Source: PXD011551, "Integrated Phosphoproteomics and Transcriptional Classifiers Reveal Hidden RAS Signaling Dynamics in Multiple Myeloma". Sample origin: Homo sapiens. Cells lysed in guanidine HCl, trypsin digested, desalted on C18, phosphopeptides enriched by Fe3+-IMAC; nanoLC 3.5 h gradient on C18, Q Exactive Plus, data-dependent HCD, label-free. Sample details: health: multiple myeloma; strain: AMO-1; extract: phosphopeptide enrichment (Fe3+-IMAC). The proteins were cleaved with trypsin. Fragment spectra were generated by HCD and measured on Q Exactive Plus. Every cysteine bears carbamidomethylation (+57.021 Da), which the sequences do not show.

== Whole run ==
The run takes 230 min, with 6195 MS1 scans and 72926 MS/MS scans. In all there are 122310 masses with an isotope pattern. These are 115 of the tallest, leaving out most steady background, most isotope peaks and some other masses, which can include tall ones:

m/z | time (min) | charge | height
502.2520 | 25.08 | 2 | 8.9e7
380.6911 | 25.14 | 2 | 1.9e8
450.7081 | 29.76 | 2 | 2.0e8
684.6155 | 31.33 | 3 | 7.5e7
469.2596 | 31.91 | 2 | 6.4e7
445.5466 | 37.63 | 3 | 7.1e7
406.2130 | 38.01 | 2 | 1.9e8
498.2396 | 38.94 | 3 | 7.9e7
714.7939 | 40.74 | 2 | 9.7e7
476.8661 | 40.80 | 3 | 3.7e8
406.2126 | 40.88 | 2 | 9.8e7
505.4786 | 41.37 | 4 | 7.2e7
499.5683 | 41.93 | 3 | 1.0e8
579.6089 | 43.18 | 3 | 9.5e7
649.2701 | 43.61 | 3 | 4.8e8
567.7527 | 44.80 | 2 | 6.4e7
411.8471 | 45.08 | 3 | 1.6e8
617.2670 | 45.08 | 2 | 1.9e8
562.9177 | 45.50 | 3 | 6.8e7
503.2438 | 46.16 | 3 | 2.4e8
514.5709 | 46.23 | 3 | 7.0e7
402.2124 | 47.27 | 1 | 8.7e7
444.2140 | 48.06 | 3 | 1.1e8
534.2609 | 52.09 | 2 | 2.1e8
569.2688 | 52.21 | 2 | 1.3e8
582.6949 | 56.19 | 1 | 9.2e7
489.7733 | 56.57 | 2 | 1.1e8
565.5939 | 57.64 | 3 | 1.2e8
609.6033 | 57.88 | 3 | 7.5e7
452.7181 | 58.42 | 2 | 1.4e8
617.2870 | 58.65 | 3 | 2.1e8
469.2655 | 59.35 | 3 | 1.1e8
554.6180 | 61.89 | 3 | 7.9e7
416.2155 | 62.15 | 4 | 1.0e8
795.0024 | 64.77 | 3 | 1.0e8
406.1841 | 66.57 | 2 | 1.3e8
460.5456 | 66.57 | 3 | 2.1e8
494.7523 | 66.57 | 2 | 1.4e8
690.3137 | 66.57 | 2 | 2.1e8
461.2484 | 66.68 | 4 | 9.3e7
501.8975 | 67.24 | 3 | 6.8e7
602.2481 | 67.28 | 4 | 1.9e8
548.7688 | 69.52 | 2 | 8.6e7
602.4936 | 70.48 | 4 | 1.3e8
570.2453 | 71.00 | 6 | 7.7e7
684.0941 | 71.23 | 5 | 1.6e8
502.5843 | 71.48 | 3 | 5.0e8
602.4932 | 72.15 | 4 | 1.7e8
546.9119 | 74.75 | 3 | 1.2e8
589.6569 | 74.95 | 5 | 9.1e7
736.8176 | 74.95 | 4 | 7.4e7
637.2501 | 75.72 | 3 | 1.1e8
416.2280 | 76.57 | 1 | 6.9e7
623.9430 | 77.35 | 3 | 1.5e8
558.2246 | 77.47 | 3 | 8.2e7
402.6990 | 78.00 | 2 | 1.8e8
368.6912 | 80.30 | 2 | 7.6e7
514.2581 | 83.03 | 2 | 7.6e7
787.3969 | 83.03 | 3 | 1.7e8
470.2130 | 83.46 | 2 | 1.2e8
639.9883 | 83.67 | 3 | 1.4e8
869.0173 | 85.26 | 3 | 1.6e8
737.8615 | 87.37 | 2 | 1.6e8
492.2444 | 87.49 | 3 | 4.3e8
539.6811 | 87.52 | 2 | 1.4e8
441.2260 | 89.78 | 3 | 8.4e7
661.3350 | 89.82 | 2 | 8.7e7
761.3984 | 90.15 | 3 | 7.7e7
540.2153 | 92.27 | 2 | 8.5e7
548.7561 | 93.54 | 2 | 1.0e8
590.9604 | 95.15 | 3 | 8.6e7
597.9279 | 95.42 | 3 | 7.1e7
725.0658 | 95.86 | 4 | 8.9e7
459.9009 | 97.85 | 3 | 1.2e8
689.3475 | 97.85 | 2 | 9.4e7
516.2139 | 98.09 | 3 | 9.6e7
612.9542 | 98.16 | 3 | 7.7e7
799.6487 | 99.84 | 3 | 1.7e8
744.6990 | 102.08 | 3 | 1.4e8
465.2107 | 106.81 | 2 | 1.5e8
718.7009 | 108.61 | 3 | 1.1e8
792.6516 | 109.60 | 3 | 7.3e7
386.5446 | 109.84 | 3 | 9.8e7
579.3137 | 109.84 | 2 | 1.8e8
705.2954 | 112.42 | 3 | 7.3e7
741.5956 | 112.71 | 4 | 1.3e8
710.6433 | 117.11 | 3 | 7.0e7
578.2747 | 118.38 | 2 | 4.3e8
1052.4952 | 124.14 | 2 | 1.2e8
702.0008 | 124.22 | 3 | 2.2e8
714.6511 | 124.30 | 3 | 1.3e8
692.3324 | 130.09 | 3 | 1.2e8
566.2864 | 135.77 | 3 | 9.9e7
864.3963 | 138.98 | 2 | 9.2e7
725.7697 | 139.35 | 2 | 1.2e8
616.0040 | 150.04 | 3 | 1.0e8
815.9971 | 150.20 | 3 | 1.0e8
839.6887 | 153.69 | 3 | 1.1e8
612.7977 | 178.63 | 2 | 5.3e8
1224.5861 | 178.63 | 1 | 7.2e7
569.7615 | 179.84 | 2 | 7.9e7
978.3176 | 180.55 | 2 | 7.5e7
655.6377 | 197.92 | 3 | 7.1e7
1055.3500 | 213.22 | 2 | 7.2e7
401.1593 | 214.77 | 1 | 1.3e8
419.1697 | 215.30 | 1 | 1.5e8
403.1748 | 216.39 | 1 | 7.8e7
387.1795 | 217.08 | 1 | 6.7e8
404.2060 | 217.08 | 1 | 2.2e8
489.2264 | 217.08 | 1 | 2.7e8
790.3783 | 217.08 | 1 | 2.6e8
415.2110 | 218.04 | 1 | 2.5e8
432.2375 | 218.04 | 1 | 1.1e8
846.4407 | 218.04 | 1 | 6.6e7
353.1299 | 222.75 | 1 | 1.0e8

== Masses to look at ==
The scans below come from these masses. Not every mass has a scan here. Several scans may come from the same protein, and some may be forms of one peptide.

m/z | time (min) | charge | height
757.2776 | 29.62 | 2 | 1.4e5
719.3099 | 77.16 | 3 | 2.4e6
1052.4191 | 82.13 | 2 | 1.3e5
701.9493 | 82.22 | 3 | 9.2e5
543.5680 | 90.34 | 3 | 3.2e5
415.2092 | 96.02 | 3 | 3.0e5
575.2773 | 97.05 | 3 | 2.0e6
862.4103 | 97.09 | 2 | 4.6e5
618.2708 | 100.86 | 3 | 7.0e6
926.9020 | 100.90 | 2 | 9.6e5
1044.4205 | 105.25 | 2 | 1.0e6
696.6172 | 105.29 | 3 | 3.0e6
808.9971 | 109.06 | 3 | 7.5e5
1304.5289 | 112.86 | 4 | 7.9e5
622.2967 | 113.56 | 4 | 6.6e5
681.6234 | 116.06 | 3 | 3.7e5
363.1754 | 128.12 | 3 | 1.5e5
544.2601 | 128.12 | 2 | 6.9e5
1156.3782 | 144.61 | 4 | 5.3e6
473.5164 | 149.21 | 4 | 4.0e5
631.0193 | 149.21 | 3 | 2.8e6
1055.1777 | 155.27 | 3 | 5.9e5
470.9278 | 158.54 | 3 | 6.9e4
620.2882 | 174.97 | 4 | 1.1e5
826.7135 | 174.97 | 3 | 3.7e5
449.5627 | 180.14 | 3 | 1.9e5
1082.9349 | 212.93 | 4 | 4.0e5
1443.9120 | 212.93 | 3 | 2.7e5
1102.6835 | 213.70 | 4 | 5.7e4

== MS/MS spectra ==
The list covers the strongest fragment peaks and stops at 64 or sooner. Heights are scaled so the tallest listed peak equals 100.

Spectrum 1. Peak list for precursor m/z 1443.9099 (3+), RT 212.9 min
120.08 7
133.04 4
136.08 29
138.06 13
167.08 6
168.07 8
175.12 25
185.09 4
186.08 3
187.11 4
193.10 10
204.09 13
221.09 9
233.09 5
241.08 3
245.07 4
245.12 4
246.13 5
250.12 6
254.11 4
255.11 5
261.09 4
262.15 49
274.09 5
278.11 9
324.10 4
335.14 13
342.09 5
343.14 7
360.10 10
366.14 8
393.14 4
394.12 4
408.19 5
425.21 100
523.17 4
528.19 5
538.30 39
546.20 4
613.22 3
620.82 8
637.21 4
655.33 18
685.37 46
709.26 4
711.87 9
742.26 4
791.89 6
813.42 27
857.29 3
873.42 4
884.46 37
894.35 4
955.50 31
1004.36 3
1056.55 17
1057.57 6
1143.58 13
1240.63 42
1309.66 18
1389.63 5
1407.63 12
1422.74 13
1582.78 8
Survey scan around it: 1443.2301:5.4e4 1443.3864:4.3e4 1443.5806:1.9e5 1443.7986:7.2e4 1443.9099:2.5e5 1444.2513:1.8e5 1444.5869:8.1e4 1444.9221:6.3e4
Candidate sequences: {"GYNYDEDFEDDDLYGQSVEDDYCIS[+79.9663]PSTAAQFIYSR isolated at M+2": "95%", "GYNYDEDFEDDDLYGQ[+0.9840]SVEDDYCIS[+79.9663]PSTAAQFIYSR isolated at M+1": "5%"}
A deamidated peptide is hard to tell from a heavier isotope of the unmodified one.
Annotation for the leading candidate:
425.21: y(3)
262.15: y(2)
685.37: y(5)
1240.63: y(11)
538.30: y(4)
884.46: y(7)
955.50: y(8)
136.08: imm(Y)
813.42: y(6)
175.12: y(1)
655.33: y(12)-H3PO4^2
1309.66: y(12)-H3PO4
1056.55: y(9)
1422.74: y(13)-H3PO4
335.14: b(3)
1143.58: y(10)
1407.63: y(12)
193.10: a(2)
360.10: internal-DED
711.87: y(13)-H3PO4^2
278.11: internal-YN
221.09: b(2)
1582.78: y(14)-H3PO4
620.82: y(11)^2
120.08: imm(F)
791.89: y(14)-H3PO4^2
250.12: internal-YN-CO
167.08: internal-PS-H2O
342.09: internal-DED-H2O
1389.63: y(12)-H2O
408.19: y(3)-NH3
742.26: b(6)
133.04: imm(C(cam))
523.17: internal-YDED
245.07: internal-DE
187.11: internal-SV
394.12: internal-DDY
324.10: internal-YC
185.09: internal-PS
245.12: y(2)-NH3
393.14: internal-NYD
873.42: y(15)-H3PO4^2
1004.36: b(8)
613.22: b(5)
857.29: b(7)

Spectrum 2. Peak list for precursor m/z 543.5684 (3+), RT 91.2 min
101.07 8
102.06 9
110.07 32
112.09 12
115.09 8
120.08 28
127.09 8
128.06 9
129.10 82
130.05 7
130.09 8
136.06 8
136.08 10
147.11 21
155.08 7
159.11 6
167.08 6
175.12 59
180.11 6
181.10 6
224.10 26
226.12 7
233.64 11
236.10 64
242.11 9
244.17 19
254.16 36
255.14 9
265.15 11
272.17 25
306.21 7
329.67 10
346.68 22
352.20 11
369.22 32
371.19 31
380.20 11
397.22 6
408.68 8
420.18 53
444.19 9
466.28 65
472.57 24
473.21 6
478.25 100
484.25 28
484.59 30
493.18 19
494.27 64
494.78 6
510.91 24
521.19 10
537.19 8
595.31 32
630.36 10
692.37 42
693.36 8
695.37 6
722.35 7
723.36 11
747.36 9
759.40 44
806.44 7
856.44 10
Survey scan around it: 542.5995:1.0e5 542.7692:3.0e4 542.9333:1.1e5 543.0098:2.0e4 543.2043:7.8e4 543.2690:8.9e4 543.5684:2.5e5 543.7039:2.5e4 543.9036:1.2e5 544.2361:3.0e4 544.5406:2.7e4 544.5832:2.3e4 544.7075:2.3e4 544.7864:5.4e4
Candidate sequences: none found

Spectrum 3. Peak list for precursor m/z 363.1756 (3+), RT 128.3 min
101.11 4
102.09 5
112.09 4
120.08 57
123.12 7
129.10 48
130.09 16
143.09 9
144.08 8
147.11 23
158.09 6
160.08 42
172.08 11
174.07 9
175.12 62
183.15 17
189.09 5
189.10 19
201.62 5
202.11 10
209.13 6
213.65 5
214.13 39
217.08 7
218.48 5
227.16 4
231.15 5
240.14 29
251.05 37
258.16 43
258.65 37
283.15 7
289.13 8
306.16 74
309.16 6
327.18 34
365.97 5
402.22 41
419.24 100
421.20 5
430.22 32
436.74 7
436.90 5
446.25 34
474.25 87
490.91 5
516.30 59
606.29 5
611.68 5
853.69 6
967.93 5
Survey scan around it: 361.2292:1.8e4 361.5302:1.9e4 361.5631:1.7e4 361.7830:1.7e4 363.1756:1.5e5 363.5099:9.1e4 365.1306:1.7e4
Candidate sequences: {"RTS[+79.9663]FPLMR": "95%", "RT[+79.9663]SFPLMR": "5%"}
The peaks do not settle the modification site.
Annotation for the leading candidate:
419.24: y(3)
474.25: b(4)-H3PO4
306.16: y(2)
175.12: y(1)
516.30: y(4)
120.08: imm(F)
258.16: b(2)
258.65: y(4)^2
327.18: b(3)-H3PO4
240.14: b(2)-H2O
289.13: y(2)-NH3
158.09: y(1)-NH3
112.09: imm(R-NH3)

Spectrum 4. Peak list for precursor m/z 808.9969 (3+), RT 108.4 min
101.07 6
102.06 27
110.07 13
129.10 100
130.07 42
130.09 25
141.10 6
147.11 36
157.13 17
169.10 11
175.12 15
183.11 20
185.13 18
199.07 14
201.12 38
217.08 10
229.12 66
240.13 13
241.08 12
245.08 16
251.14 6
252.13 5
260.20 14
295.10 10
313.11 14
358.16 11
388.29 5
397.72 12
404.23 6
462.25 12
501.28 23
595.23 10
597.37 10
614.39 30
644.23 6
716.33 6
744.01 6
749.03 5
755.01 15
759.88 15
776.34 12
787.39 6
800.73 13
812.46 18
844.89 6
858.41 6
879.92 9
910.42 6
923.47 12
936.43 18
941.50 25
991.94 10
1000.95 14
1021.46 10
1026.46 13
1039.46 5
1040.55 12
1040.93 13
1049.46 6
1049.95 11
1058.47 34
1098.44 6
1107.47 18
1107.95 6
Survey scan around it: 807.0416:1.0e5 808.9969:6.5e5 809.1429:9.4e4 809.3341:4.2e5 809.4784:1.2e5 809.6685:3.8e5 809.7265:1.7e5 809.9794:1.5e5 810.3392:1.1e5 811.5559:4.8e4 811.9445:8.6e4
Candidate sequences: {"IDENS[+79.9663]DKEM[+15.9949]EVEES[+79.9663]PEKIK": "99%"}
Annotation:
129.10: y(1)-H2O
229.12: b(2)
201.12: a(2)
147.11: y(1)
614.39: y(5)
102.06: imm(E)
130.09: y(1)-NH3
941.50: y(8)-H3PO4
1107.47: y(18)-H3PO4^2
812.46: y(7)-H3PO4
260.20: y(2)
776.34: precursor-H3PO4^3
1040.55: y(9)-H3PO4
358.16: b(3)
1049.95: y(17)-H3PO4^2
595.23: b(10)-H3PO4^2
597.37: y(5)-NH3
1021.46: y(8)-H2O
787.39: y(13)-H3PO4^2
910.42: y(7)
844.89: y(14)-H3PO4^2
644.23: b(10)^2
388.29: y(3)
1039.46: y(8)

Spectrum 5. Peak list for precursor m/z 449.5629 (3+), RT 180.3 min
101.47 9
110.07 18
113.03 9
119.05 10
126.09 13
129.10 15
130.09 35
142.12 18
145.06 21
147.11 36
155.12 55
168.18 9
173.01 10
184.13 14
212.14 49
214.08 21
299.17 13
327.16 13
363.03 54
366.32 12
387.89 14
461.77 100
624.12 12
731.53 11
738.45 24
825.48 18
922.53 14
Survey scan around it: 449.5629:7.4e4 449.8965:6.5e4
Candidate sequences: {"SGS[+79.9663]LPSLHDIIK": "85%", "S[+79.9663]GSLPSLHDIIK": "15%"}
The peaks do not settle the modification site.
Annotation for the leading candidate:
461.77: y(8)^2
147.11: y(1)
130.09: y(1)-NH3
738.45: y(6)
214.08: b(3)-H3PO4
145.06: b(2)
825.48: y(7)
110.07: imm(H)
129.10: y(1)-H2O
922.53: y(8)
327.16: b(4)-H3PO4

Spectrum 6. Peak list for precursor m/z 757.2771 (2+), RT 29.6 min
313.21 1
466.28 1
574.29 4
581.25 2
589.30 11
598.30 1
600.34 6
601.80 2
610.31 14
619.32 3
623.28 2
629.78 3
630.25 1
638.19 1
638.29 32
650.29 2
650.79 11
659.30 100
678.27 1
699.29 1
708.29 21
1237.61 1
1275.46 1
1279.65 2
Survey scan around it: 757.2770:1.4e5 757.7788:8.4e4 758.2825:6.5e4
Candidate sequences: none found

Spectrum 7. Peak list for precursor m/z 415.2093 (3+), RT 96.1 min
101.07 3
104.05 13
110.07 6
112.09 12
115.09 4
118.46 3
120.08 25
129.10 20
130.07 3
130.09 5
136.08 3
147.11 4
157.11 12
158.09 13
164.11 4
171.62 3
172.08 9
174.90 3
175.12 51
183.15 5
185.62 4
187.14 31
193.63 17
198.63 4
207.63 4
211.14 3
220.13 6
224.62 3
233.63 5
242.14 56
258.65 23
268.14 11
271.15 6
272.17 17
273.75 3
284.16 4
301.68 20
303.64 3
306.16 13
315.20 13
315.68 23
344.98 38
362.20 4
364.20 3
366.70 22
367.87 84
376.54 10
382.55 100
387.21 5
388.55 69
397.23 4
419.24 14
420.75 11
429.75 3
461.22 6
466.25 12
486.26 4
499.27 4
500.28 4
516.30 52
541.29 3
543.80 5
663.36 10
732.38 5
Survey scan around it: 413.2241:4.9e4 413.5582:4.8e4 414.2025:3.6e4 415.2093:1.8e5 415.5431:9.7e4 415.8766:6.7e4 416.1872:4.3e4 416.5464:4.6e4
Against scan 3, this peptide measures about 156.10 Da heavier. Shared peaks include that scan's y(1), y(2), y(3), y(4) and y(4)^2.
Candidate sequences: {"RRTS[+79.9663]FPLMR": "90%", "RRT[+79.9663]SFPLMR": "5%"}
The peaks do not settle the modification site.
Annotation for the leading candidate:
382.55: precursor-H3PO4^3
242.14: b(4)-H3PO4^2
516.30: y(4)
175.12: y(1)
120.08: imm(F)
315.68: b(5)-H3PO4^2
258.65: y(4)^2
366.70: y(6)-H3PO4^2
419.24: y(3)
104.05: imm(M)
306.16: y(2)
158.09: y(1)-NH3
157.11: b(2)^2
112.09: imm(R-NH3)
420.75: b(7)-H3PO4^2
663.36: y(5)
461.22: b(7)-NH3^2
732.38: y(6)-H3PO4
183.15: internal-PL-CO
207.63: b(3)^2
486.26: b(8)-H3PO4^2
198.63: b(3)-H2O^2
499.27: y(4)-NH3
397.23: b(3)-NH3
364.20: b(6)-H3PO4^2
211.14: internal-PL

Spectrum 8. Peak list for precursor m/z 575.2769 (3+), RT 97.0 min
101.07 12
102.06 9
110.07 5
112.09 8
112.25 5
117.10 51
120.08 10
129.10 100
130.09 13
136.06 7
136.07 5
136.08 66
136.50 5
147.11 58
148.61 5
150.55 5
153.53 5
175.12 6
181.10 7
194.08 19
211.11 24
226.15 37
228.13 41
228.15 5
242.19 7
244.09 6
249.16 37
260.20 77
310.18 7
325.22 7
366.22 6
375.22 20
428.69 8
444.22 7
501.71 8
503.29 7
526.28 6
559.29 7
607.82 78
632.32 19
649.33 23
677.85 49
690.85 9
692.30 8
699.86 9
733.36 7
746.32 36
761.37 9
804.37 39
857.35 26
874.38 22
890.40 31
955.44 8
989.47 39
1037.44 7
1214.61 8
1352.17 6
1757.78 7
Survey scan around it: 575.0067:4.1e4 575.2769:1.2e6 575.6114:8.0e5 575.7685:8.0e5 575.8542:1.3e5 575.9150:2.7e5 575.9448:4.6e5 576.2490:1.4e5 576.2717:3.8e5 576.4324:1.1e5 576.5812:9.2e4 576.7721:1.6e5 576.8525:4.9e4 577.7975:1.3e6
Candidate sequences: {"VQTT[+79.9663]PKVEEEQDLK": "98%"}
Annotation:
129.10: y(1)-H2O
607.82: y(10)^2
260.20: y(2)
147.11: y(1)
228.13: b(2)
804.37: y(13)-NH3^2
989.47: y(8)
226.15: internal-PK
890.40: y(7)
211.11: b(2)-NH3
649.33: y(11)-H3PO4^2
375.22: y(3)
632.32: y(5)
130.09: y(1)-NH3
101.07: imm(Q)
102.06: imm(E)
761.37: y(6)
699.86: y(12)-H3PO4^2
1214.61: y(10)
503.29: y(4)
242.19: y(2)-H2O
325.22: internal-PKV
559.29: y(9)^2
244.09: internal-QD

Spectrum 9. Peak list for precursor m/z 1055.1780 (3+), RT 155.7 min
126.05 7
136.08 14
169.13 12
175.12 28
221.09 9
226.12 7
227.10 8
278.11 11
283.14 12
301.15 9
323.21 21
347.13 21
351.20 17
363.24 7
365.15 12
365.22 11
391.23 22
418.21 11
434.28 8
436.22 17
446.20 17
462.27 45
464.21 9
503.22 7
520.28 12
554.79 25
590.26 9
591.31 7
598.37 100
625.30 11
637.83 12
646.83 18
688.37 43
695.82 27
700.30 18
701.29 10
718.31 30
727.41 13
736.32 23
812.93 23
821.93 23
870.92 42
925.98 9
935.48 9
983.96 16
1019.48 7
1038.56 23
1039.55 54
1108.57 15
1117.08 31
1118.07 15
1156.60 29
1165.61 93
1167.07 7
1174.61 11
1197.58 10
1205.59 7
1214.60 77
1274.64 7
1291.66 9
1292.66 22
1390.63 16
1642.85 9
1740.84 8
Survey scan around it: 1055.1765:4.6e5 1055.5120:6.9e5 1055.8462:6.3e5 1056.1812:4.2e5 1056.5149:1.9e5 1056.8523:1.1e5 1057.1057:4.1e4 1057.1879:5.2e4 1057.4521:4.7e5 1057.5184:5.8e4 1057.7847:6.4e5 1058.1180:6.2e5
Candidate sequences: {"YGGSVGSQPPPVAPEPGPVPSS[+79.9663]PSQEPPTKR": "98%"}
Annotation:
598.37: y(5)
1165.61: y(23)-H3PO4^2
1214.60: y(23)^2
1039.55: y(9)
462.27: internal-PPPVA
870.92: y(16)^2
1117.08: y(22)-H3PO4^2
718.31: b(8)-H2O
175.12: y(1)
695.82: y(12)^2
554.79: y(10)-H3PO4^2
736.32: b(8)
821.93: y(16)-H3PO4^2
1292.66: y(12)-H3PO4
391.23: internal-PPPV
347.13: b(4)-H2O
646.83: y(12)-H3PO4^2
446.20: b(5)-H2O
351.20: internal-PGPV
436.22: a(5)
983.96: y(18)^2
1390.63: y(12)
1108.57: y(10)-H3PO4
136.08: imm(Y)
727.41: y(6)
520.28: y(9)^2
365.15: b(4)
278.11: b(3)
365.22: internal-PPVA
1197.58: b(13)
1642.85: y(16)-H3PO4
301.15: internal-GGSV
221.09: b(2)
464.21: b(5)
590.26: b(7)-H2O
1740.84: y(16)
227.10: internal-PE
1205.59: y(23)-H2O^2
591.31: internal-PPVAPE
1019.48: y(19)^2
503.22: b(6)-H2O
226.12: internal-QP

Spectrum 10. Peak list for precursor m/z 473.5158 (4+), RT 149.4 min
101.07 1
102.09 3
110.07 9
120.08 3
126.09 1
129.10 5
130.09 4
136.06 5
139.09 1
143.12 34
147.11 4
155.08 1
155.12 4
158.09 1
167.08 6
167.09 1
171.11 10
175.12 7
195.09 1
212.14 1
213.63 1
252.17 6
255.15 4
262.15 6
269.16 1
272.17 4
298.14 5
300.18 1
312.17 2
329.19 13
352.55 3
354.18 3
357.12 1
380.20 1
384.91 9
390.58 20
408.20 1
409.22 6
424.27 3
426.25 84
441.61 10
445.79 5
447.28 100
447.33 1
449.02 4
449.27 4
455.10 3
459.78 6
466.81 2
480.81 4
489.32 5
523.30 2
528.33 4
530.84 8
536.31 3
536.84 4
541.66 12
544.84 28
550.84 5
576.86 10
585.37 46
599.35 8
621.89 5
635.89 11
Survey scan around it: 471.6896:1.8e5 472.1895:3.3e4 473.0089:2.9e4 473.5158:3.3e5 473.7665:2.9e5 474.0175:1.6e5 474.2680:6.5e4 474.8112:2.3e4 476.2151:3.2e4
Candidate sequences: {"AVPGRRPILQLS[+79.9663]PPGPR": "99%"}
Annotation:
426.25: y(4)
143.12: a(2)
544.84: b(10)^2
329.19: y(3)
635.89: b(12)-H3PO4^2
171.11: b(2)
175.12: y(1)
262.15: y(5)^2
409.22: y(4)-NH3
480.81: b(9)^2
449.02: precursor-H3PO4^4
255.15: y(2)-NH3
272.17: y(2)
449.27: precursor-H3PO4^4 13C
424.27: b(8)^2
523.30: y(5)
312.17: y(3)-NH3
213.63: y(4)^2
101.07: imm(Q)
155.08: internal-PG
158.09: y(1)-NH3

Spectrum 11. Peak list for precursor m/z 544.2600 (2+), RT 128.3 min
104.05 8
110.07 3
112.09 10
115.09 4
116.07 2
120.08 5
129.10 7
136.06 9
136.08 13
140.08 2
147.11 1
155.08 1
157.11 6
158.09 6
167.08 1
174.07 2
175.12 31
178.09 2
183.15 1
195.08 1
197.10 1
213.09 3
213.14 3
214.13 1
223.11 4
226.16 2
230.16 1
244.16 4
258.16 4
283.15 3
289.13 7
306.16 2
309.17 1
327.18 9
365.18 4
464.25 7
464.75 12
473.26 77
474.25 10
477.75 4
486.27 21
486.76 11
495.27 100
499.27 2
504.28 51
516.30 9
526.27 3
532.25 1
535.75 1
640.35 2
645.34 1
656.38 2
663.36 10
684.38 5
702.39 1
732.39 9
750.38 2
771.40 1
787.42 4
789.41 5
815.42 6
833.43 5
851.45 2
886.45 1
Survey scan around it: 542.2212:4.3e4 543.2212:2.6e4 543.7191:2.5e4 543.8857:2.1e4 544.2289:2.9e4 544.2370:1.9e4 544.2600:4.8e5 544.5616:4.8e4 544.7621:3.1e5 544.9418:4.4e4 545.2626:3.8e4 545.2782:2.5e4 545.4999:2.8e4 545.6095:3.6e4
Same neutral mass as scan 3, in a different charge state and at about the same time. The peaks in common include that scan's b(2), y(1), y(2) and y(4).
Candidate sequences: {"RTS[+79.9663]FPLMR": "95%"}
Annotation:
495.27: precursor-H3PO4^2
175.12: y(1)
112.09: imm(R-NH3)
663.36: y(5)
474.25: b(4)-H3PO4
327.18: b(3)-H3PO4
516.30: y(4)
732.39: y(6)-H3PO4
104.05: imm(M)
289.13: y(2)-NH3
158.09: y(1)-NH3
815.42: b(7)-H3PO4
157.11: y(1)-H2O
833.43: y(7)-H3PO4
120.08: imm(F)
684.38: b(6)-H3PO4
258.16: b(2)
306.16: y(2)
499.27: y(4)-NH3
535.75: precursor-NH3^2
230.16: a(2)

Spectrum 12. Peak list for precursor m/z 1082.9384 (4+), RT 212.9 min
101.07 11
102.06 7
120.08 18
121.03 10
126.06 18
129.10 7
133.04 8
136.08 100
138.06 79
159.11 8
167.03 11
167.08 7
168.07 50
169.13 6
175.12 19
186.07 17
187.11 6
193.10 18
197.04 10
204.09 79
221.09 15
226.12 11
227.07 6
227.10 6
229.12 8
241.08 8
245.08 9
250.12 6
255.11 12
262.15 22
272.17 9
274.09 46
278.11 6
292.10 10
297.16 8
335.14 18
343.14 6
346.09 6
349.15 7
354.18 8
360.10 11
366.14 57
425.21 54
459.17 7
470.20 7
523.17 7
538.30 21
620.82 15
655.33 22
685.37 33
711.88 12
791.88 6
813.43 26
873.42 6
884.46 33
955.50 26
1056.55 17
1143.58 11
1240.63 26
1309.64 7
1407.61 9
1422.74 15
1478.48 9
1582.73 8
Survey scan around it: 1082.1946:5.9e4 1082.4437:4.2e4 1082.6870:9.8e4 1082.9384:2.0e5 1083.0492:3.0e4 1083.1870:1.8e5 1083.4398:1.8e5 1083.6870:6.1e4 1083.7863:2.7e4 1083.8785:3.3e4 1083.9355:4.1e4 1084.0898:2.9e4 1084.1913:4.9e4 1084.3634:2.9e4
Candidate sequences: {"GYNYDEDFEDDDLYGQSVEDDYCIS[+79.9663]PSTAAQFIYSR isolated at M+1": "98%"}
Annotation:
136.08: imm(Y)
425.21: y(3)
685.37: y(5)
884.46: y(7)
955.50: y(8)
1240.63: y(11)
813.43: y(6)
262.15: y(2)
655.33: y(12)-H3PO4^2
538.30: y(4)
175.12: y(1)
120.08: imm(F)
193.10: a(2)
335.14: b(3)
1056.55: y(9)
221.09: b(2)
1422.74: y(13)-H3PO4
620.82: y(11)^2
711.88: y(13)-H3PO4^2
1143.58: y(10)
101.07: imm(Q)
360.10: internal-DED
245.08: internal-DE
1478.48: b(12)
133.04: imm(C(cam))
229.12: internal-DL
159.11: internal-SV-CO
349.15: internal-YGQ
523.17: internal-YDED
459.17: internal-DDDL
102.06: imm(E)
250.12: internal-YN-CO
278.11: internal-YN
346.09: internal-DDD
227.07: internal-DE-H2O
873.42: y(15)-H3PO4^2
187.11: internal-SV

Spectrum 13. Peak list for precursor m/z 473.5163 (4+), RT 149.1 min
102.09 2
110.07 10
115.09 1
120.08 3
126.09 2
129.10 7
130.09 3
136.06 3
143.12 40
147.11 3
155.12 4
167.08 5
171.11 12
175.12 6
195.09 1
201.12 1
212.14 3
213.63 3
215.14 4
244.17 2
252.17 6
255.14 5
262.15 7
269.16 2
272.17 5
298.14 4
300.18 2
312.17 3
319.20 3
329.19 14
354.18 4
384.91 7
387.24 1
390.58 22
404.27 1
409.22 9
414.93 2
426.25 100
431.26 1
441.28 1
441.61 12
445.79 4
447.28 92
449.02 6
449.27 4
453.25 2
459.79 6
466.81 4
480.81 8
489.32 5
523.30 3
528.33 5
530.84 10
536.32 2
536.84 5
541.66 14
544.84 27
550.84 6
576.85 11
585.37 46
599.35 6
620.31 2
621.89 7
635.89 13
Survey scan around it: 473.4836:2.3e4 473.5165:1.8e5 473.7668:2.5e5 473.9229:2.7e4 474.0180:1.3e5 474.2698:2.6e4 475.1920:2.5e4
Same precursor as scan 10 and at about the same time. Shared peaks include scan 10's b(10)^2, y(1), y(2), y(3), y(4), y(4)^2, y(5) and y(5)^2.
Candidate sequences: {"AVPGRRPILQLS[+79.9663]PPGPR": "99%"}
Annotation:
426.25: y(4)
143.12: a(2)
544.84: b(10)^2
329.19: y(3)
635.89: b(12)-H3PO4^2
171.11: b(2)
409.22: y(4)-NH3
480.81: b(9)^2
262.15: y(5)^2
175.12: y(1)
449.02: precursor-H3PO4^4
255.14: y(2)-NH3
272.17: y(2)
449.27: precursor-H3PO4^4 13C
319.20: b(6)^2
312.17: y(3)-NH3
523.30: y(5)
213.63: y(4)^2

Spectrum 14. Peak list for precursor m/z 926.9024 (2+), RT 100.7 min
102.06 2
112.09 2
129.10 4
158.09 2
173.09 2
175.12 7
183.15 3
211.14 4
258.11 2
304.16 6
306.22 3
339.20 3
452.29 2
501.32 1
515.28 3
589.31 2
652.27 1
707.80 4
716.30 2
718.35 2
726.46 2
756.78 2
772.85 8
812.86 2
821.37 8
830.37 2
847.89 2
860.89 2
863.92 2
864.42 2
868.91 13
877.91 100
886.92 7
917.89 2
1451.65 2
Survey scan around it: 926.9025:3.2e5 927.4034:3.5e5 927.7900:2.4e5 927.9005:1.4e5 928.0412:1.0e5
Candidate sequences: {"LPLQES[+79.9663]EEEEREER": "99%"}
Annotation:
877.91: precursor-H3PO4^2
821.37: y(13)-H3PO4^2
772.85: y(12)-H3PO4^2
175.12: y(1)
304.16: y(2)
211.14: b(2)
306.22: b(3)-H2O
183.15: a(2)
339.20: internal-PLQ
716.30: y(11)-H3PO4^2
158.09: y(1)-NH3
258.11: internal-QE
452.29: b(4)
718.35: y(5)
112.09: imm(R-NH3)
756.78: y(11)-NH3^2
589.31: y(4)
917.89: precursor-H2O^2
102.06: imm(E)
652.27: y(10)-H3PO4^2

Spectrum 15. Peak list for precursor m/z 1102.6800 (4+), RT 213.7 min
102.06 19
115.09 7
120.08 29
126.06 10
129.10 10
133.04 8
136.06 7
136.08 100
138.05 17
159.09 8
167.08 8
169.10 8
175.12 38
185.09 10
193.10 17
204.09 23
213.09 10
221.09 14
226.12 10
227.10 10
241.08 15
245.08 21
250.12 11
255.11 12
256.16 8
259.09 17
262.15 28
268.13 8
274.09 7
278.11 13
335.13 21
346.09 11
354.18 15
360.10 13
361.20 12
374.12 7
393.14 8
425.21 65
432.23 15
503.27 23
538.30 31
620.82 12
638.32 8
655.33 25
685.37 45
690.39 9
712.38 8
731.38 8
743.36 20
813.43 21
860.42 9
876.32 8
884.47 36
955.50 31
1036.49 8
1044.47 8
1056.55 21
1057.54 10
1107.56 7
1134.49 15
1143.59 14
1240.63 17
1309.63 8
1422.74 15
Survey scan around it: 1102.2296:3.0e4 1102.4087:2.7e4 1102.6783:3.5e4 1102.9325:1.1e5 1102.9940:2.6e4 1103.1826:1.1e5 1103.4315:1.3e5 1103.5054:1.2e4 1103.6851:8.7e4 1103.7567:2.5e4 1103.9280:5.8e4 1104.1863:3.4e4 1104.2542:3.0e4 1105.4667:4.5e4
Candidate sequences: {"GYNYDEDFEDDDLYGQS[+79.9663]VEDDYCIS[+79.9663]PSTAAQFIYSR": "55%", "GYNYDEDFEDDDLYGQSVEDDY[+79.9663]CIS[+79.9663]PSTAAQFIYSR": "10%", "GYNY[+79.9663]DEDFEDDDLYGQSVEDDYCIS[+79.9663]PSTAAQFIYSR": "10%", "GYNYDEDFEDDDLY[+79.9663]GQSVEDDYCIS[+79.9663]PSTAAQFIYSR": "10%"}
The peaks do not settle the modification site.
Annotation for the leading candidate:
136.08: imm(Y)
425.21: y(3)
685.37: y(5)
175.12: y(1)
884.47: y(7)
538.30: y(4)
955.50: y(8)
120.08: imm(F)
262.15: y(2)
655.33: y(12)-H3PO4^2
1056.55: y(9)
335.13: b(3)
245.08: internal-DE
813.43: y(6)
102.06: imm(E)
1240.63: y(11)
193.10: a(2)
1422.74: y(13)-H3PO4
1143.59: y(10)
221.09: b(2)
360.10: internal-DED
278.11: internal-YN
620.82: y(11)^2
346.09: internal-DDD
250.12: internal-YN-CO
185.09: internal-PS
133.04: imm(C(cam))
167.08: internal-PS-H2O
393.14: internal-NYD

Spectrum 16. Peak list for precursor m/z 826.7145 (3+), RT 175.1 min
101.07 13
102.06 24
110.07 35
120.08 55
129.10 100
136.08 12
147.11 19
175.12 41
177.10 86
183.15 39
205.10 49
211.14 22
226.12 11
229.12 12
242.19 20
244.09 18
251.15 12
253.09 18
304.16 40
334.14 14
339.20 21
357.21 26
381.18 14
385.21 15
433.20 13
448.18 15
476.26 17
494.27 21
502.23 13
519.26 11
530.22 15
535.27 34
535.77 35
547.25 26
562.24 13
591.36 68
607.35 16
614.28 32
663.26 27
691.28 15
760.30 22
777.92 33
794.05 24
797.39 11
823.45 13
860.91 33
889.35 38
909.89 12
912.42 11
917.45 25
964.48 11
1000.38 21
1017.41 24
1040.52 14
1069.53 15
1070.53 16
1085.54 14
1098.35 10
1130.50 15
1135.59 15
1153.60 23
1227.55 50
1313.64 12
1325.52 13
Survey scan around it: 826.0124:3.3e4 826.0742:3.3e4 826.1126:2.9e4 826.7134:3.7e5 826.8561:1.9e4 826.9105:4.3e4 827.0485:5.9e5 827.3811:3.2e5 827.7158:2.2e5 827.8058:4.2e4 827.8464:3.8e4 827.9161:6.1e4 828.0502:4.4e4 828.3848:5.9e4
Candidate sequences: {"GFENVIHDKLPLQES[+79.9663]EEEER": "99%"}
Annotation:
177.10: a(2)
120.08: imm(F)
1227.55: y(10)-H3PO4
205.10: b(2)
175.12: y(1)
304.16: y(2)
183.15: internal-LP-CO
889.35: y(7)-H3PO4
110.07: imm(H)
860.91: y(14)-H3PO4^2
614.28: y(10)-H3PO4^2
663.26: y(10)^2
357.21: internal-DKL
547.25: b(5)
917.45: y(15)-H3PO4^2
102.06: imm(E)
1017.41: y(8)-H3PO4
794.05: precursor-H3PO4^3
1153.60: b(10)
211.14: internal-LP
760.30: y(6)-H3PO4
339.20: internal-PLQ
242.19: internal-KL
244.09: internal-EN
253.09: internal-HD
1130.50: y(9)-H3PO4
691.28: y(5)
448.18: b(4)
530.22: b(5)-NH3
1135.59: b(10)-H2O
1040.52: b(9)
334.14: b(3)
1325.52: y(10)
562.24: y(4)
433.20: y(3)
101.07: imm(Q)
251.15: internal-IH
909.89: y(14)^2
519.26: a(5)
912.42: b(8)
797.39: b(7)
1098.35: y(8)-NH3

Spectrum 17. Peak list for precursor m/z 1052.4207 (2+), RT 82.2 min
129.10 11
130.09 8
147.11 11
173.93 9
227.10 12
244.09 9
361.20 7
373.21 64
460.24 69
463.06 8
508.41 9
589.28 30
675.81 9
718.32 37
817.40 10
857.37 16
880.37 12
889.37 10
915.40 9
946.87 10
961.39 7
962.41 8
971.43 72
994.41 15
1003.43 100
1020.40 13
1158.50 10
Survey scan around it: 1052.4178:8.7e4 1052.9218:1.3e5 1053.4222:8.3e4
Compared with scan 4, the neutral mass is about 321.14 Da lighter. Recurring here: scan 4's y(1). Shifted by that mass: that scan's y(7) to 589.28 (y(5) here), y(8) to 718.32 (y(6) here).
Candidate sequences: {"IDENS[+79.9663]DKEM[+15.9949]EVEESPEK": "99%"}
Annotation:
1003.43: precursor-H3PO4^2
460.24: y(4)
373.21: y(3)
718.32: y(6)
589.28: y(5)
227.10: internal-PE
147.11: y(1)
129.10: y(1)-H2O
817.40: y(7)
889.37: y(15)-H3PO4^2
244.09: internal-EN
675.81: y(11)^2
130.09: y(1)-NH3

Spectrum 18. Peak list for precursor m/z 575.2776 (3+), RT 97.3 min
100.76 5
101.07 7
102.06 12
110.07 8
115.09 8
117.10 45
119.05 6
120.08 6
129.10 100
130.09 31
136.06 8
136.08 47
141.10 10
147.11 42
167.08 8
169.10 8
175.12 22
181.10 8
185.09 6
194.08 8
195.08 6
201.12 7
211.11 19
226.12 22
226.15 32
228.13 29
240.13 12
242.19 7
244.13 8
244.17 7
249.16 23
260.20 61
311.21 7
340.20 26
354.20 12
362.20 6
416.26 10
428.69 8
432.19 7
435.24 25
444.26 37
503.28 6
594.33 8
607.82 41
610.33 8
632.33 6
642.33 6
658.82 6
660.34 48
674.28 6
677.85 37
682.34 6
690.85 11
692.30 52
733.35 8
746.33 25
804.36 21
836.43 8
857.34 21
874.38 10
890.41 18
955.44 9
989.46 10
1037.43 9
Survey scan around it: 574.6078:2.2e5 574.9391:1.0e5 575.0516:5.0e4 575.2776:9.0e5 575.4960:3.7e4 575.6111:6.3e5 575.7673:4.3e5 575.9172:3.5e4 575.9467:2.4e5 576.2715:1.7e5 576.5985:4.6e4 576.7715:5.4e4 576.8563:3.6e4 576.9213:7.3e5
The same precursor as scan 8 and at about the same time. Shared peaks include that scan's b(2), y(1), y(2), y(4), y(5), y(7) and y(10)^2.
Candidate sequences: {"VQTT[+79.9663]PKVEEEQDLK": "70%", "VQT[+79.9663]TPKVEEEQDLK": "25%"}
The peaks do not settle the modification site.
Annotation for the leading candidate:
129.10: y(1)-H2O
260.20: y(2)
147.11: y(1)
607.82: y(10)^2
130.09: y(1)-NH3
228.13: b(2)
804.36: y(13)-NH3^2
211.11: b(2)-NH3
890.41: y(7)
102.06: imm(E)
101.07: imm(Q)
242.19: y(2)-H2O
503.28: y(4)
632.33: y(5)

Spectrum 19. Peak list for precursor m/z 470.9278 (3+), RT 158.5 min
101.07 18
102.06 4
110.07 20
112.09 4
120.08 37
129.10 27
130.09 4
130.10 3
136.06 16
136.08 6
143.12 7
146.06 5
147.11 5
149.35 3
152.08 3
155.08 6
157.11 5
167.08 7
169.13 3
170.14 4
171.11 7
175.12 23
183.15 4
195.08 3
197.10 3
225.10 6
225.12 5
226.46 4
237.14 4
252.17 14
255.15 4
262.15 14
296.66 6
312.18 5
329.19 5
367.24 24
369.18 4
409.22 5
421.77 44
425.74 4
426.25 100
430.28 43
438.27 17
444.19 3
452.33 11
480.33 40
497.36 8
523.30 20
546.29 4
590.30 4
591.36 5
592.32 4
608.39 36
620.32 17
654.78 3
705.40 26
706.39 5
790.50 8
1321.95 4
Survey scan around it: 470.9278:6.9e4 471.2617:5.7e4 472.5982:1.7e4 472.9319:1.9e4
Compared with scan 10, this peptide measures about 480.27 Da lighter. Recurring here: scan 10's y(1), y(3), y(4), y(5) and y(5)^2.
Candidate sequences: {"RPILQLS[+79.9663]PPGPR": "99%"}
Annotation:
426.25: y(4)
480.33: b(4)
608.39: b(5)
705.40: y(7)-H3PO4
367.24: b(3)
175.12: y(1)
523.30: y(5)
101.07: imm(Q)
438.27: precursor-H3PO4^3
262.15: y(5)^2
452.33: a(4)
790.50: b(7)-H3PO4
296.66: y(6)-H3PO4^2
155.08: internal-PG
157.11: y(1)-H2O
409.22: y(4)-NH3
591.36: b(5)-NH3
329.19: y(3)
592.32: y(6)-H3PO4
112.09: imm(R-NH3)
237.14: b(2)-NH3
255.15: y(2)-NH3

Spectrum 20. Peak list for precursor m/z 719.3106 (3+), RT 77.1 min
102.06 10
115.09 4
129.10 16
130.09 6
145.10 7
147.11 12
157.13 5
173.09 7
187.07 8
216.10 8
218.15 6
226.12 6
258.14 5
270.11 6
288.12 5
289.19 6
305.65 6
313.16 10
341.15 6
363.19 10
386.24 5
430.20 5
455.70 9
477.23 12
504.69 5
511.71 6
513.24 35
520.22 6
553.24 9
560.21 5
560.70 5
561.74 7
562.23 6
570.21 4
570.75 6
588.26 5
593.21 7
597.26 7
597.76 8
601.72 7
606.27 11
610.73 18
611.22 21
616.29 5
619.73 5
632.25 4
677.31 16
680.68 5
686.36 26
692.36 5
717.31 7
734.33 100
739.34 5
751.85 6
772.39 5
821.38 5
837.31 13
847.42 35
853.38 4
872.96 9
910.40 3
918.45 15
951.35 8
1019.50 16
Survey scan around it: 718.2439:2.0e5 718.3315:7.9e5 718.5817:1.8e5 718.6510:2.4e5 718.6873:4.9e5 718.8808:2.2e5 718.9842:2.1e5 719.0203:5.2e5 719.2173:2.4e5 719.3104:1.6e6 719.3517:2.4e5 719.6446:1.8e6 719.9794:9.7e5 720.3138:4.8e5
Candidate sequences: {"TGRDT[+79.9663]PENGETAIGAENSEK": "98%"}
Annotation:
734.33: y(7)
513.24: b(5)-H3PO4
847.42: y(8)
611.22: b(5)
610.73: b(11)-H2O^2
129.10: y(1)-H2O
1019.50: y(10)
677.31: y(6)
918.45: y(9)
837.31: b(7)
147.11: y(1)
477.23: y(4)
606.27: y(5)
102.06: imm(E)
363.19: y(3)
455.70: b(9)-H3PO4^2
951.35: b(8)
187.07: internal-GE
173.09: y(3)-H2O^2
717.31: y(7)-NH3
570.75: b(11)-H3PO4^2
270.11: internal-GET-H2O
130.09: y(1)-NH3
520.22: b(10)-H3PO4^2
305.65: b(6)-H3PO4^2
341.15: internal-PEN
619.73: b(11)^2
588.26: y(5)-H2O
504.69: b(9)^2
739.34: b(7)-H3PO4
258.14: y(2)-H2O
430.20: b(4)
288.12: internal-GET
560.21: b(10)-H2O^2
560.70: b(10)-NH3^2
853.38: b(8)-H3PO4
910.40: b(9)-H3PO4

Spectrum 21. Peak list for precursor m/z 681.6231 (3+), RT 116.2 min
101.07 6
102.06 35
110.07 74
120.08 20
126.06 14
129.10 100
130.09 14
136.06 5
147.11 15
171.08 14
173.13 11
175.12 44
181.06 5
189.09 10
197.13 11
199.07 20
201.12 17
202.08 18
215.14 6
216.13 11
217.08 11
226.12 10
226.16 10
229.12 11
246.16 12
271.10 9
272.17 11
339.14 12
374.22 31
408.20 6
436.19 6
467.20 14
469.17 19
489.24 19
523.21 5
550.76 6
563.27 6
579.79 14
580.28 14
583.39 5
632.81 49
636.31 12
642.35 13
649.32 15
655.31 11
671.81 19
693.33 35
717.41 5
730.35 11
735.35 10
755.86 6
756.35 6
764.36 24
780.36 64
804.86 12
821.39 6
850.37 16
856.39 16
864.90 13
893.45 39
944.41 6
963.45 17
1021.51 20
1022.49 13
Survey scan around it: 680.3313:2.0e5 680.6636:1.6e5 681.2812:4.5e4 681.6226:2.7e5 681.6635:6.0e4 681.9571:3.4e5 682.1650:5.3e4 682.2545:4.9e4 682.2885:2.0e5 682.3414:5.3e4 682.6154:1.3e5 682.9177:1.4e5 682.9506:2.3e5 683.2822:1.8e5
Candidate sequences: {"ESSNS[+79.9663]VSNHQLSGFDQAR": "80%", "ESSNSVS[+79.9663]NHQLSGFDQAR": "20%"}
The peaks do not settle the modification site.
Annotation for the leading candidate:
110.07: imm(H)
780.36: y(7)
175.12: y(1)
893.45: y(8)
102.06: a(1)
693.33: y(6)
374.22: y(3)
764.36: y(14)-H3PO4^2
199.07: b(2)-H2O
120.08: imm(F)
1021.51: y(9)
489.24: y(4)
671.81: y(12)-NH3^2
202.08: internal-SN
201.12: internal-LS
850.37: b(16)-H3PO4^2
579.79: y(10)^2
467.20: internal-SNHQ
864.90: y(16)-H3PO4^2
246.16: y(2)
339.14: internal-SNH
636.31: y(5)
217.08: b(2)
173.13: internal-LS-CO
189.09: a(2)
101.07: imm(Q)
821.39: y(15)-H3PO4^2

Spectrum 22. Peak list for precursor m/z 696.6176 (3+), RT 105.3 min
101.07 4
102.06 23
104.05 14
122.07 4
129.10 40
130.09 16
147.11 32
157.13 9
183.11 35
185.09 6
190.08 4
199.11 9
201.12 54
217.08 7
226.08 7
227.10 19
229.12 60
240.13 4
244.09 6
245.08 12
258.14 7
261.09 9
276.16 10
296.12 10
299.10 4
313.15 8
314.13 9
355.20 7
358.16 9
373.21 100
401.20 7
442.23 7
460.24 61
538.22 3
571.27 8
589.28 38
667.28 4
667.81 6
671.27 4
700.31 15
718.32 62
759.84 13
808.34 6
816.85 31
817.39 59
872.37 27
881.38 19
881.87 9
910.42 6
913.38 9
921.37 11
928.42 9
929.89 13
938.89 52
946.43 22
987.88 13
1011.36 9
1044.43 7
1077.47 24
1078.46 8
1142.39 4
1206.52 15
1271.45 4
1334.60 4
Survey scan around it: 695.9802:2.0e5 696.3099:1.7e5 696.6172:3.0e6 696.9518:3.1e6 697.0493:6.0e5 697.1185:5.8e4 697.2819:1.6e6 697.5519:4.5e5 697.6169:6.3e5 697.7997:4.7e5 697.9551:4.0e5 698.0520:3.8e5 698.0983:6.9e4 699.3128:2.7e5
Relative to scan 17, this peptide measures about 16.00 Da lighter. Shared peaks include scan 17's y(1), y(3), y(4), y(5), y(6) and y(7). Shifted by that mass, divided by the ion's charge: scan 17's y(11)^2 to 667.81.
Candidate sequences: {"IDENS[+79.9663]DKEMEVEESPEK": "99%"}
Annotation:
373.21: y(3)
718.32: y(6)
460.24: y(4)
229.12: b(2)
817.39: y(7)
201.12: a(2)
938.89: y(16)-H3PO4^2
129.10: y(1)-H2O
589.28: y(5)
147.11: y(1)
816.85: y(14)-H3PO4^2
1077.47: y(9)
102.06: imm(E)
946.43: y(8)
227.10: internal-PE
881.38: y(15)-H3PO4^2
130.09: y(1)-NH3
1206.52: y(10)
700.31: y(6)-H2O
104.05: imm(M)
987.88: y(16)^2
759.84: y(13)-H3PO4^2
245.08: internal-DE
921.37: y(15)-H2O^2
276.16: y(2)
296.12: internal-ESP-H2O
928.42: y(8)-H2O
314.13: internal-ESP
199.11: internal-PE-CO
261.09: internal-EM
1011.36: b(8)
358.16: b(3)
571.27: y(5)-H2O
258.14: y(2)-H2O
1044.43: b(9)-H3PO4
217.08: internal-ES
355.20: y(3)-H2O
442.23: y(4)-H2O
226.08: internal-EN-H2O
185.09: internal-SP
244.09: internal-EN
667.81: y(11)^2
1334.60: y(11)
1271.45: b(10)

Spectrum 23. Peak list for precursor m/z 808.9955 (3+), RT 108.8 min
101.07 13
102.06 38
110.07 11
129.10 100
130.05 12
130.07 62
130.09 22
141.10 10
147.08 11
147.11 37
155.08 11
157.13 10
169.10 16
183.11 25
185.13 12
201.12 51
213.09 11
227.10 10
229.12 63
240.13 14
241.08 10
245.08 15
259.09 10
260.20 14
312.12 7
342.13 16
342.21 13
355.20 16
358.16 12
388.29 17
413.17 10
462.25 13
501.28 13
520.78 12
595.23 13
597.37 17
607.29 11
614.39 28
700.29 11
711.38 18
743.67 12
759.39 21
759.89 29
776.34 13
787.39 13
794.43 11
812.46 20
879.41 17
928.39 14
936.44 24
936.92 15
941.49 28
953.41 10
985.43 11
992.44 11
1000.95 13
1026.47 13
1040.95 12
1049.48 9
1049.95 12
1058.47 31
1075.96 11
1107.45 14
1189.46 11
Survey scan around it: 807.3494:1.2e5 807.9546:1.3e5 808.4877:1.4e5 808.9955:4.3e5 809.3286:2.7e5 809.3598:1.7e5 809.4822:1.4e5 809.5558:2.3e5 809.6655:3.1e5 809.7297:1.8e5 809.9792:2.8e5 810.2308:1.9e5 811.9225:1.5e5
Same precursor as scan 4 and at about the same time. Recurring here: scan 4's b(2), b(3), y(1), y(2), y(3) and y(5).
Candidate sequences: {"IDENS[+79.9663]DKEM[+15.9949]EVEES[+79.9663]PEKIK": "99%"}
Annotation:
129.10: y(1)-H2O
229.12: b(2)
201.12: a(2)
102.06: imm(E)
147.11: y(1)
941.49: y(8)-H3PO4
614.39: y(5)
130.09: y(1)-NH3
812.46: y(7)-H3PO4
388.29: y(3)
355.20: internal-PEK
1107.45: y(18)-H3PO4^2
260.20: y(2)
595.23: b(10)-H3PO4^2
776.34: precursor-H3PO4^3
342.21: y(6)-H3PO4^2
787.39: y(13)-H3PO4^2
1049.95: y(17)-H3PO4^2
358.16: b(3)
520.78: y(9)-H3PO4^2
1189.46: b(10)-H3PO4
985.43: y(16)-H3PO4^2

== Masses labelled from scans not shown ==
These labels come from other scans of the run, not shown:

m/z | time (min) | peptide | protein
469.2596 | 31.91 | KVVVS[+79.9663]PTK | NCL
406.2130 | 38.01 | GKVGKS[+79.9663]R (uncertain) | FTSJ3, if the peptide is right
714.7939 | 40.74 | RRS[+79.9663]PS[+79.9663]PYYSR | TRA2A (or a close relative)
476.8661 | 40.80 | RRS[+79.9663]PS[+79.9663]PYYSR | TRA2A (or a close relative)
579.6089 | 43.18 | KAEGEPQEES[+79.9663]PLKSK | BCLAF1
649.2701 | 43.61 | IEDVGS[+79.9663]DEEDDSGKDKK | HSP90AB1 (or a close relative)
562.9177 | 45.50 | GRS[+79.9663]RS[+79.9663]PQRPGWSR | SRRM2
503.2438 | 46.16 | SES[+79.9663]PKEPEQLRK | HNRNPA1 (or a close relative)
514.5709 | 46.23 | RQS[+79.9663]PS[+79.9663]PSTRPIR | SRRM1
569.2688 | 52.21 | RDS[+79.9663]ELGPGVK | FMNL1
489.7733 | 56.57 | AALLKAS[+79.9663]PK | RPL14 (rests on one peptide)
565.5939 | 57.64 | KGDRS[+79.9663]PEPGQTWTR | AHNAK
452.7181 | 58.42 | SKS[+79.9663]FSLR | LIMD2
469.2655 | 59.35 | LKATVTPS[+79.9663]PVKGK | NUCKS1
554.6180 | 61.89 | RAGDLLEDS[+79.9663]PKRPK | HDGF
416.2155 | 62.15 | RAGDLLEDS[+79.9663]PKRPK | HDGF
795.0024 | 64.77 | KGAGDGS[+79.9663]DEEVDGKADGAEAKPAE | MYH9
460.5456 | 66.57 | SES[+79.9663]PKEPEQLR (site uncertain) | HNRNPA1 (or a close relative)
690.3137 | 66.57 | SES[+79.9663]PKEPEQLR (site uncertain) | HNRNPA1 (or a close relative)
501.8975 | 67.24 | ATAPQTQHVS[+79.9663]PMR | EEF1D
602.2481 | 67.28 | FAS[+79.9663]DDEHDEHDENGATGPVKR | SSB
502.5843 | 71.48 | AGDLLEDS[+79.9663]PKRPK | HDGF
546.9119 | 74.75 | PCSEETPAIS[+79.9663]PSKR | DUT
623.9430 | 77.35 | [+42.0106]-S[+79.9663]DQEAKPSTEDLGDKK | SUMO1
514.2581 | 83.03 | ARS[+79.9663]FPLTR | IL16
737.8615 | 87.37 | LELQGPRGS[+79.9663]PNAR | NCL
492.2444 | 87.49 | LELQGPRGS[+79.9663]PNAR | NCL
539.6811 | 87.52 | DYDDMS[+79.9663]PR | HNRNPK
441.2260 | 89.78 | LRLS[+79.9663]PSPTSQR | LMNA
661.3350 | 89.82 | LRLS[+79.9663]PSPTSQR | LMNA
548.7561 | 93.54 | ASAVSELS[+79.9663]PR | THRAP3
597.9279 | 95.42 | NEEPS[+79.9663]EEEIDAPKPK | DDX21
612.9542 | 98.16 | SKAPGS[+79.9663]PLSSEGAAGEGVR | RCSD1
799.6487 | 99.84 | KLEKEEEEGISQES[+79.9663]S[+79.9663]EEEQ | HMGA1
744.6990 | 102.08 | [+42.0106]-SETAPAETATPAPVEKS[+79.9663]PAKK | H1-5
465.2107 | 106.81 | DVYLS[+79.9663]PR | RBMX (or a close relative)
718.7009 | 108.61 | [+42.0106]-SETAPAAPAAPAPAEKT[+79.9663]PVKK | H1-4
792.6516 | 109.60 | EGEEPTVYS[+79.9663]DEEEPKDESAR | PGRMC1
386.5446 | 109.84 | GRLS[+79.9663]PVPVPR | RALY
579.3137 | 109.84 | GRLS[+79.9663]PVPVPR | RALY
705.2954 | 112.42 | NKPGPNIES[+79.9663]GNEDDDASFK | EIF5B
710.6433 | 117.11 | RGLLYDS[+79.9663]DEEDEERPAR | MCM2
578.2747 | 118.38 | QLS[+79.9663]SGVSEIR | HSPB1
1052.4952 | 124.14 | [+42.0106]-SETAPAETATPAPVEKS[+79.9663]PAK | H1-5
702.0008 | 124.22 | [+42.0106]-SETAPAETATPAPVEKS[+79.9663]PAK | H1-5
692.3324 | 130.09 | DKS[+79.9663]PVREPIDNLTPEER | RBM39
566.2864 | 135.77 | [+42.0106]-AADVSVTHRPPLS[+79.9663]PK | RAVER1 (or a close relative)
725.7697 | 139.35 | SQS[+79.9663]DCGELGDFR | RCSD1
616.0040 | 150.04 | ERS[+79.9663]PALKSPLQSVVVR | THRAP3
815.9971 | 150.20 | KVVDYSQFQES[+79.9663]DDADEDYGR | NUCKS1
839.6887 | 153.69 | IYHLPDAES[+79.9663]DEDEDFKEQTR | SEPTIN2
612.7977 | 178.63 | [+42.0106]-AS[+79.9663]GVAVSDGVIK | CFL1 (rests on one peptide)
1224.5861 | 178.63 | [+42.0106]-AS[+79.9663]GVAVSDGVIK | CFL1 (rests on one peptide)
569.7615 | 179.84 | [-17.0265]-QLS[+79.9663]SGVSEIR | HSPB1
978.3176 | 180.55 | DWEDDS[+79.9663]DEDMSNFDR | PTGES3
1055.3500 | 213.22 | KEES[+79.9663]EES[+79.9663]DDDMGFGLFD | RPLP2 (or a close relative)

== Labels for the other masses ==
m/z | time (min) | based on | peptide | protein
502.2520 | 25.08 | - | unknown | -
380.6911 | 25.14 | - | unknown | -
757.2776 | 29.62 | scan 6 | unknown | -
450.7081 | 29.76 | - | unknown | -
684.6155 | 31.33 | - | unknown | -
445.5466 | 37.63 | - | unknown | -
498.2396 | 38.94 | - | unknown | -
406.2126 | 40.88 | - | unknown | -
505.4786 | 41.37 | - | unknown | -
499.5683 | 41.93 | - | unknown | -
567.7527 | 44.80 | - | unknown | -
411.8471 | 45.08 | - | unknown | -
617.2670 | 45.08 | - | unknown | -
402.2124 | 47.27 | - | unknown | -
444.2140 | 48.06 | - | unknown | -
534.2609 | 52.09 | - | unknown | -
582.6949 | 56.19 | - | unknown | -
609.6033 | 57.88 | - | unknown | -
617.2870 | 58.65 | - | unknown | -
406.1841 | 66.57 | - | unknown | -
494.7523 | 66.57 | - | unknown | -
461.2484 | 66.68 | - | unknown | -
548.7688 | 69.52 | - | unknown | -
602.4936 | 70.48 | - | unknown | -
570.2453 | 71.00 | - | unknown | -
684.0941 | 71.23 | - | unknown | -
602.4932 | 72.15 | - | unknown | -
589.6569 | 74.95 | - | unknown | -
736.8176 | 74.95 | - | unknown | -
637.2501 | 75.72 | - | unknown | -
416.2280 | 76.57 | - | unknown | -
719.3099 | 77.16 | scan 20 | TGRDT[+79.9663]PENGETAIGAENSEK | FNBP4
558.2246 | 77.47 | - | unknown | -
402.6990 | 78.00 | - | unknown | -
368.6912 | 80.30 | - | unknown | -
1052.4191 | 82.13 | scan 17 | IDENS[+79.9663]DKEM[+15.9949]EVEESPEK | FNBP4
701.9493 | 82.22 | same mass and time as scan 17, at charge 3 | IDENS[+79.9663]DKEM[+15.9949]EVEESPEK | FNBP4
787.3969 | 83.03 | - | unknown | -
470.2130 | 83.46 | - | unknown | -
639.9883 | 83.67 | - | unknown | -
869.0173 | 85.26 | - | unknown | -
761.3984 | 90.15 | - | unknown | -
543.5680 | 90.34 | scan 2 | unknown | -
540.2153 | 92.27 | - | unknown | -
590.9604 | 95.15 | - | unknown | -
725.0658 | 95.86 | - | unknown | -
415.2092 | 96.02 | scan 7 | RRTS[+79.9663]FPLMR (site uncertain) | SUCO
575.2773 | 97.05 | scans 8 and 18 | VQTT[+79.9663]PKVEEEQDLK | FNBP4
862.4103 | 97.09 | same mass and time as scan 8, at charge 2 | VQTT[+79.9663]PKVEEEQDLK | FNBP4
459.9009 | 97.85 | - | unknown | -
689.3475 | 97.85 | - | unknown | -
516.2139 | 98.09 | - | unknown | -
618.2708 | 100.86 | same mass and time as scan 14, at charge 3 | LPLQES[+79.9663]EEEEREER | SP100
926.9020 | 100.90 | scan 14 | LPLQES[+79.9663]EEEEREER | SP100
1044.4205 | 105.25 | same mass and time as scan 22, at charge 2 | IDENS[+79.9663]DKEMEVEESPEK | FNBP4
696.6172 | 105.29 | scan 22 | IDENS[+79.9663]DKEMEVEESPEK | FNBP4
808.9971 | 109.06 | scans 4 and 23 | IDENS[+79.9663]DKEM[+15.9949]EVEES[+79.9663]PEKIK | FNBP4
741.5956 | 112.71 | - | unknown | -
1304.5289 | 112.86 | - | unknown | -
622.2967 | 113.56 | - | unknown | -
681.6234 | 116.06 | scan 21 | ESSNS[+79.9663]VSNHQLSGFDQAR (site uncertain) | HBS1L
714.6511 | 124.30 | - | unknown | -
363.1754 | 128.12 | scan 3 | RTS[+79.9663]FPLMR (site uncertain) | SUCO
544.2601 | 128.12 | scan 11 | RTS[+79.9663]FPLMR | SUCO
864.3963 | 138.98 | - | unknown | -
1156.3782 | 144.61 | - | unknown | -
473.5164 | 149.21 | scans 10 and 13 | AVPGRRPILQLS[+79.9663]PPGPR | FNBP4
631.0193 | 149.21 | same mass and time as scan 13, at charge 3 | AVPGRRPILQLS[+79.9663]PPGPR | FNBP4
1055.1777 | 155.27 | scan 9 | YGGSVGSQPPPVAPEPGPVPSS[+79.9663]PSQEPPTKR | UBXN1
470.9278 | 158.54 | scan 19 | RPILQLS[+79.9663]PPGPR | FNBP4
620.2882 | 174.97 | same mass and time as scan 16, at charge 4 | GFENVIHDKLPLQES[+79.9663]EEEER | SP100
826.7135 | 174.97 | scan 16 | GFENVIHDKLPLQES[+79.9663]EEEER | SP100
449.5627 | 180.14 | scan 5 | SGS[+79.9663]LPSLHDIIK (site uncertain) | SUCO
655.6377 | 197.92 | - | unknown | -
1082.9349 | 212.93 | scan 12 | GYNYDEDFEDDDLYGQSVEDDYCIS[+79.9663]PSTAAQFIYSR isolated at M+1 | HBS1L
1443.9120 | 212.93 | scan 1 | GYNYDEDFEDDDLYGQSVEDDYCIS[+79.9663]PSTAAQFIYSR isolated at M+2 | HBS1L
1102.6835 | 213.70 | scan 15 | GYNYDEDFEDDDLYGQS[+79.9663]VEDDYCIS[+79.9663]PSTAAQFIYSR (site uncertain) | HBS1L
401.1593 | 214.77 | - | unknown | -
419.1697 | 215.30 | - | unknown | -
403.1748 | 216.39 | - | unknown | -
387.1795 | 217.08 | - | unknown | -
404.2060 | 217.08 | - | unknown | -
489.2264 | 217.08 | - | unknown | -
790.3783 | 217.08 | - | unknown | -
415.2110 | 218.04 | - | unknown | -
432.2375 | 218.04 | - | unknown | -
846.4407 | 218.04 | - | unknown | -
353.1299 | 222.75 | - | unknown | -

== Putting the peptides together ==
- Scans 1, 12, 15 and 21: 2 peptides of HBS1-like protein (HBS1L, Q9Y450). These scans cover residues 9-44 and 63-80 of its 684 residues.
- Scans 3, 5, 7 and 11: 3 peptides of SUN domain-containing ossification factor (SUCO, Q9UBS9). These scans cover residues 1070-1078 and 1224-1235 of its 1254 residues.
- Scans 4, 8, 10, 13, 17, 18, 19, 20, 22 and 23: 6 peptides of Formin-binding protein 4 (FNBP4, Q8N3X1). These scans cover residues 7-23 and 475-527 of its 1017 residues.
- Scans 14 and 16: 2 peptides of Nuclear autoantigen Sp-100 (SP100, P23497). These scans cover residues 143-165 of its 879 residues.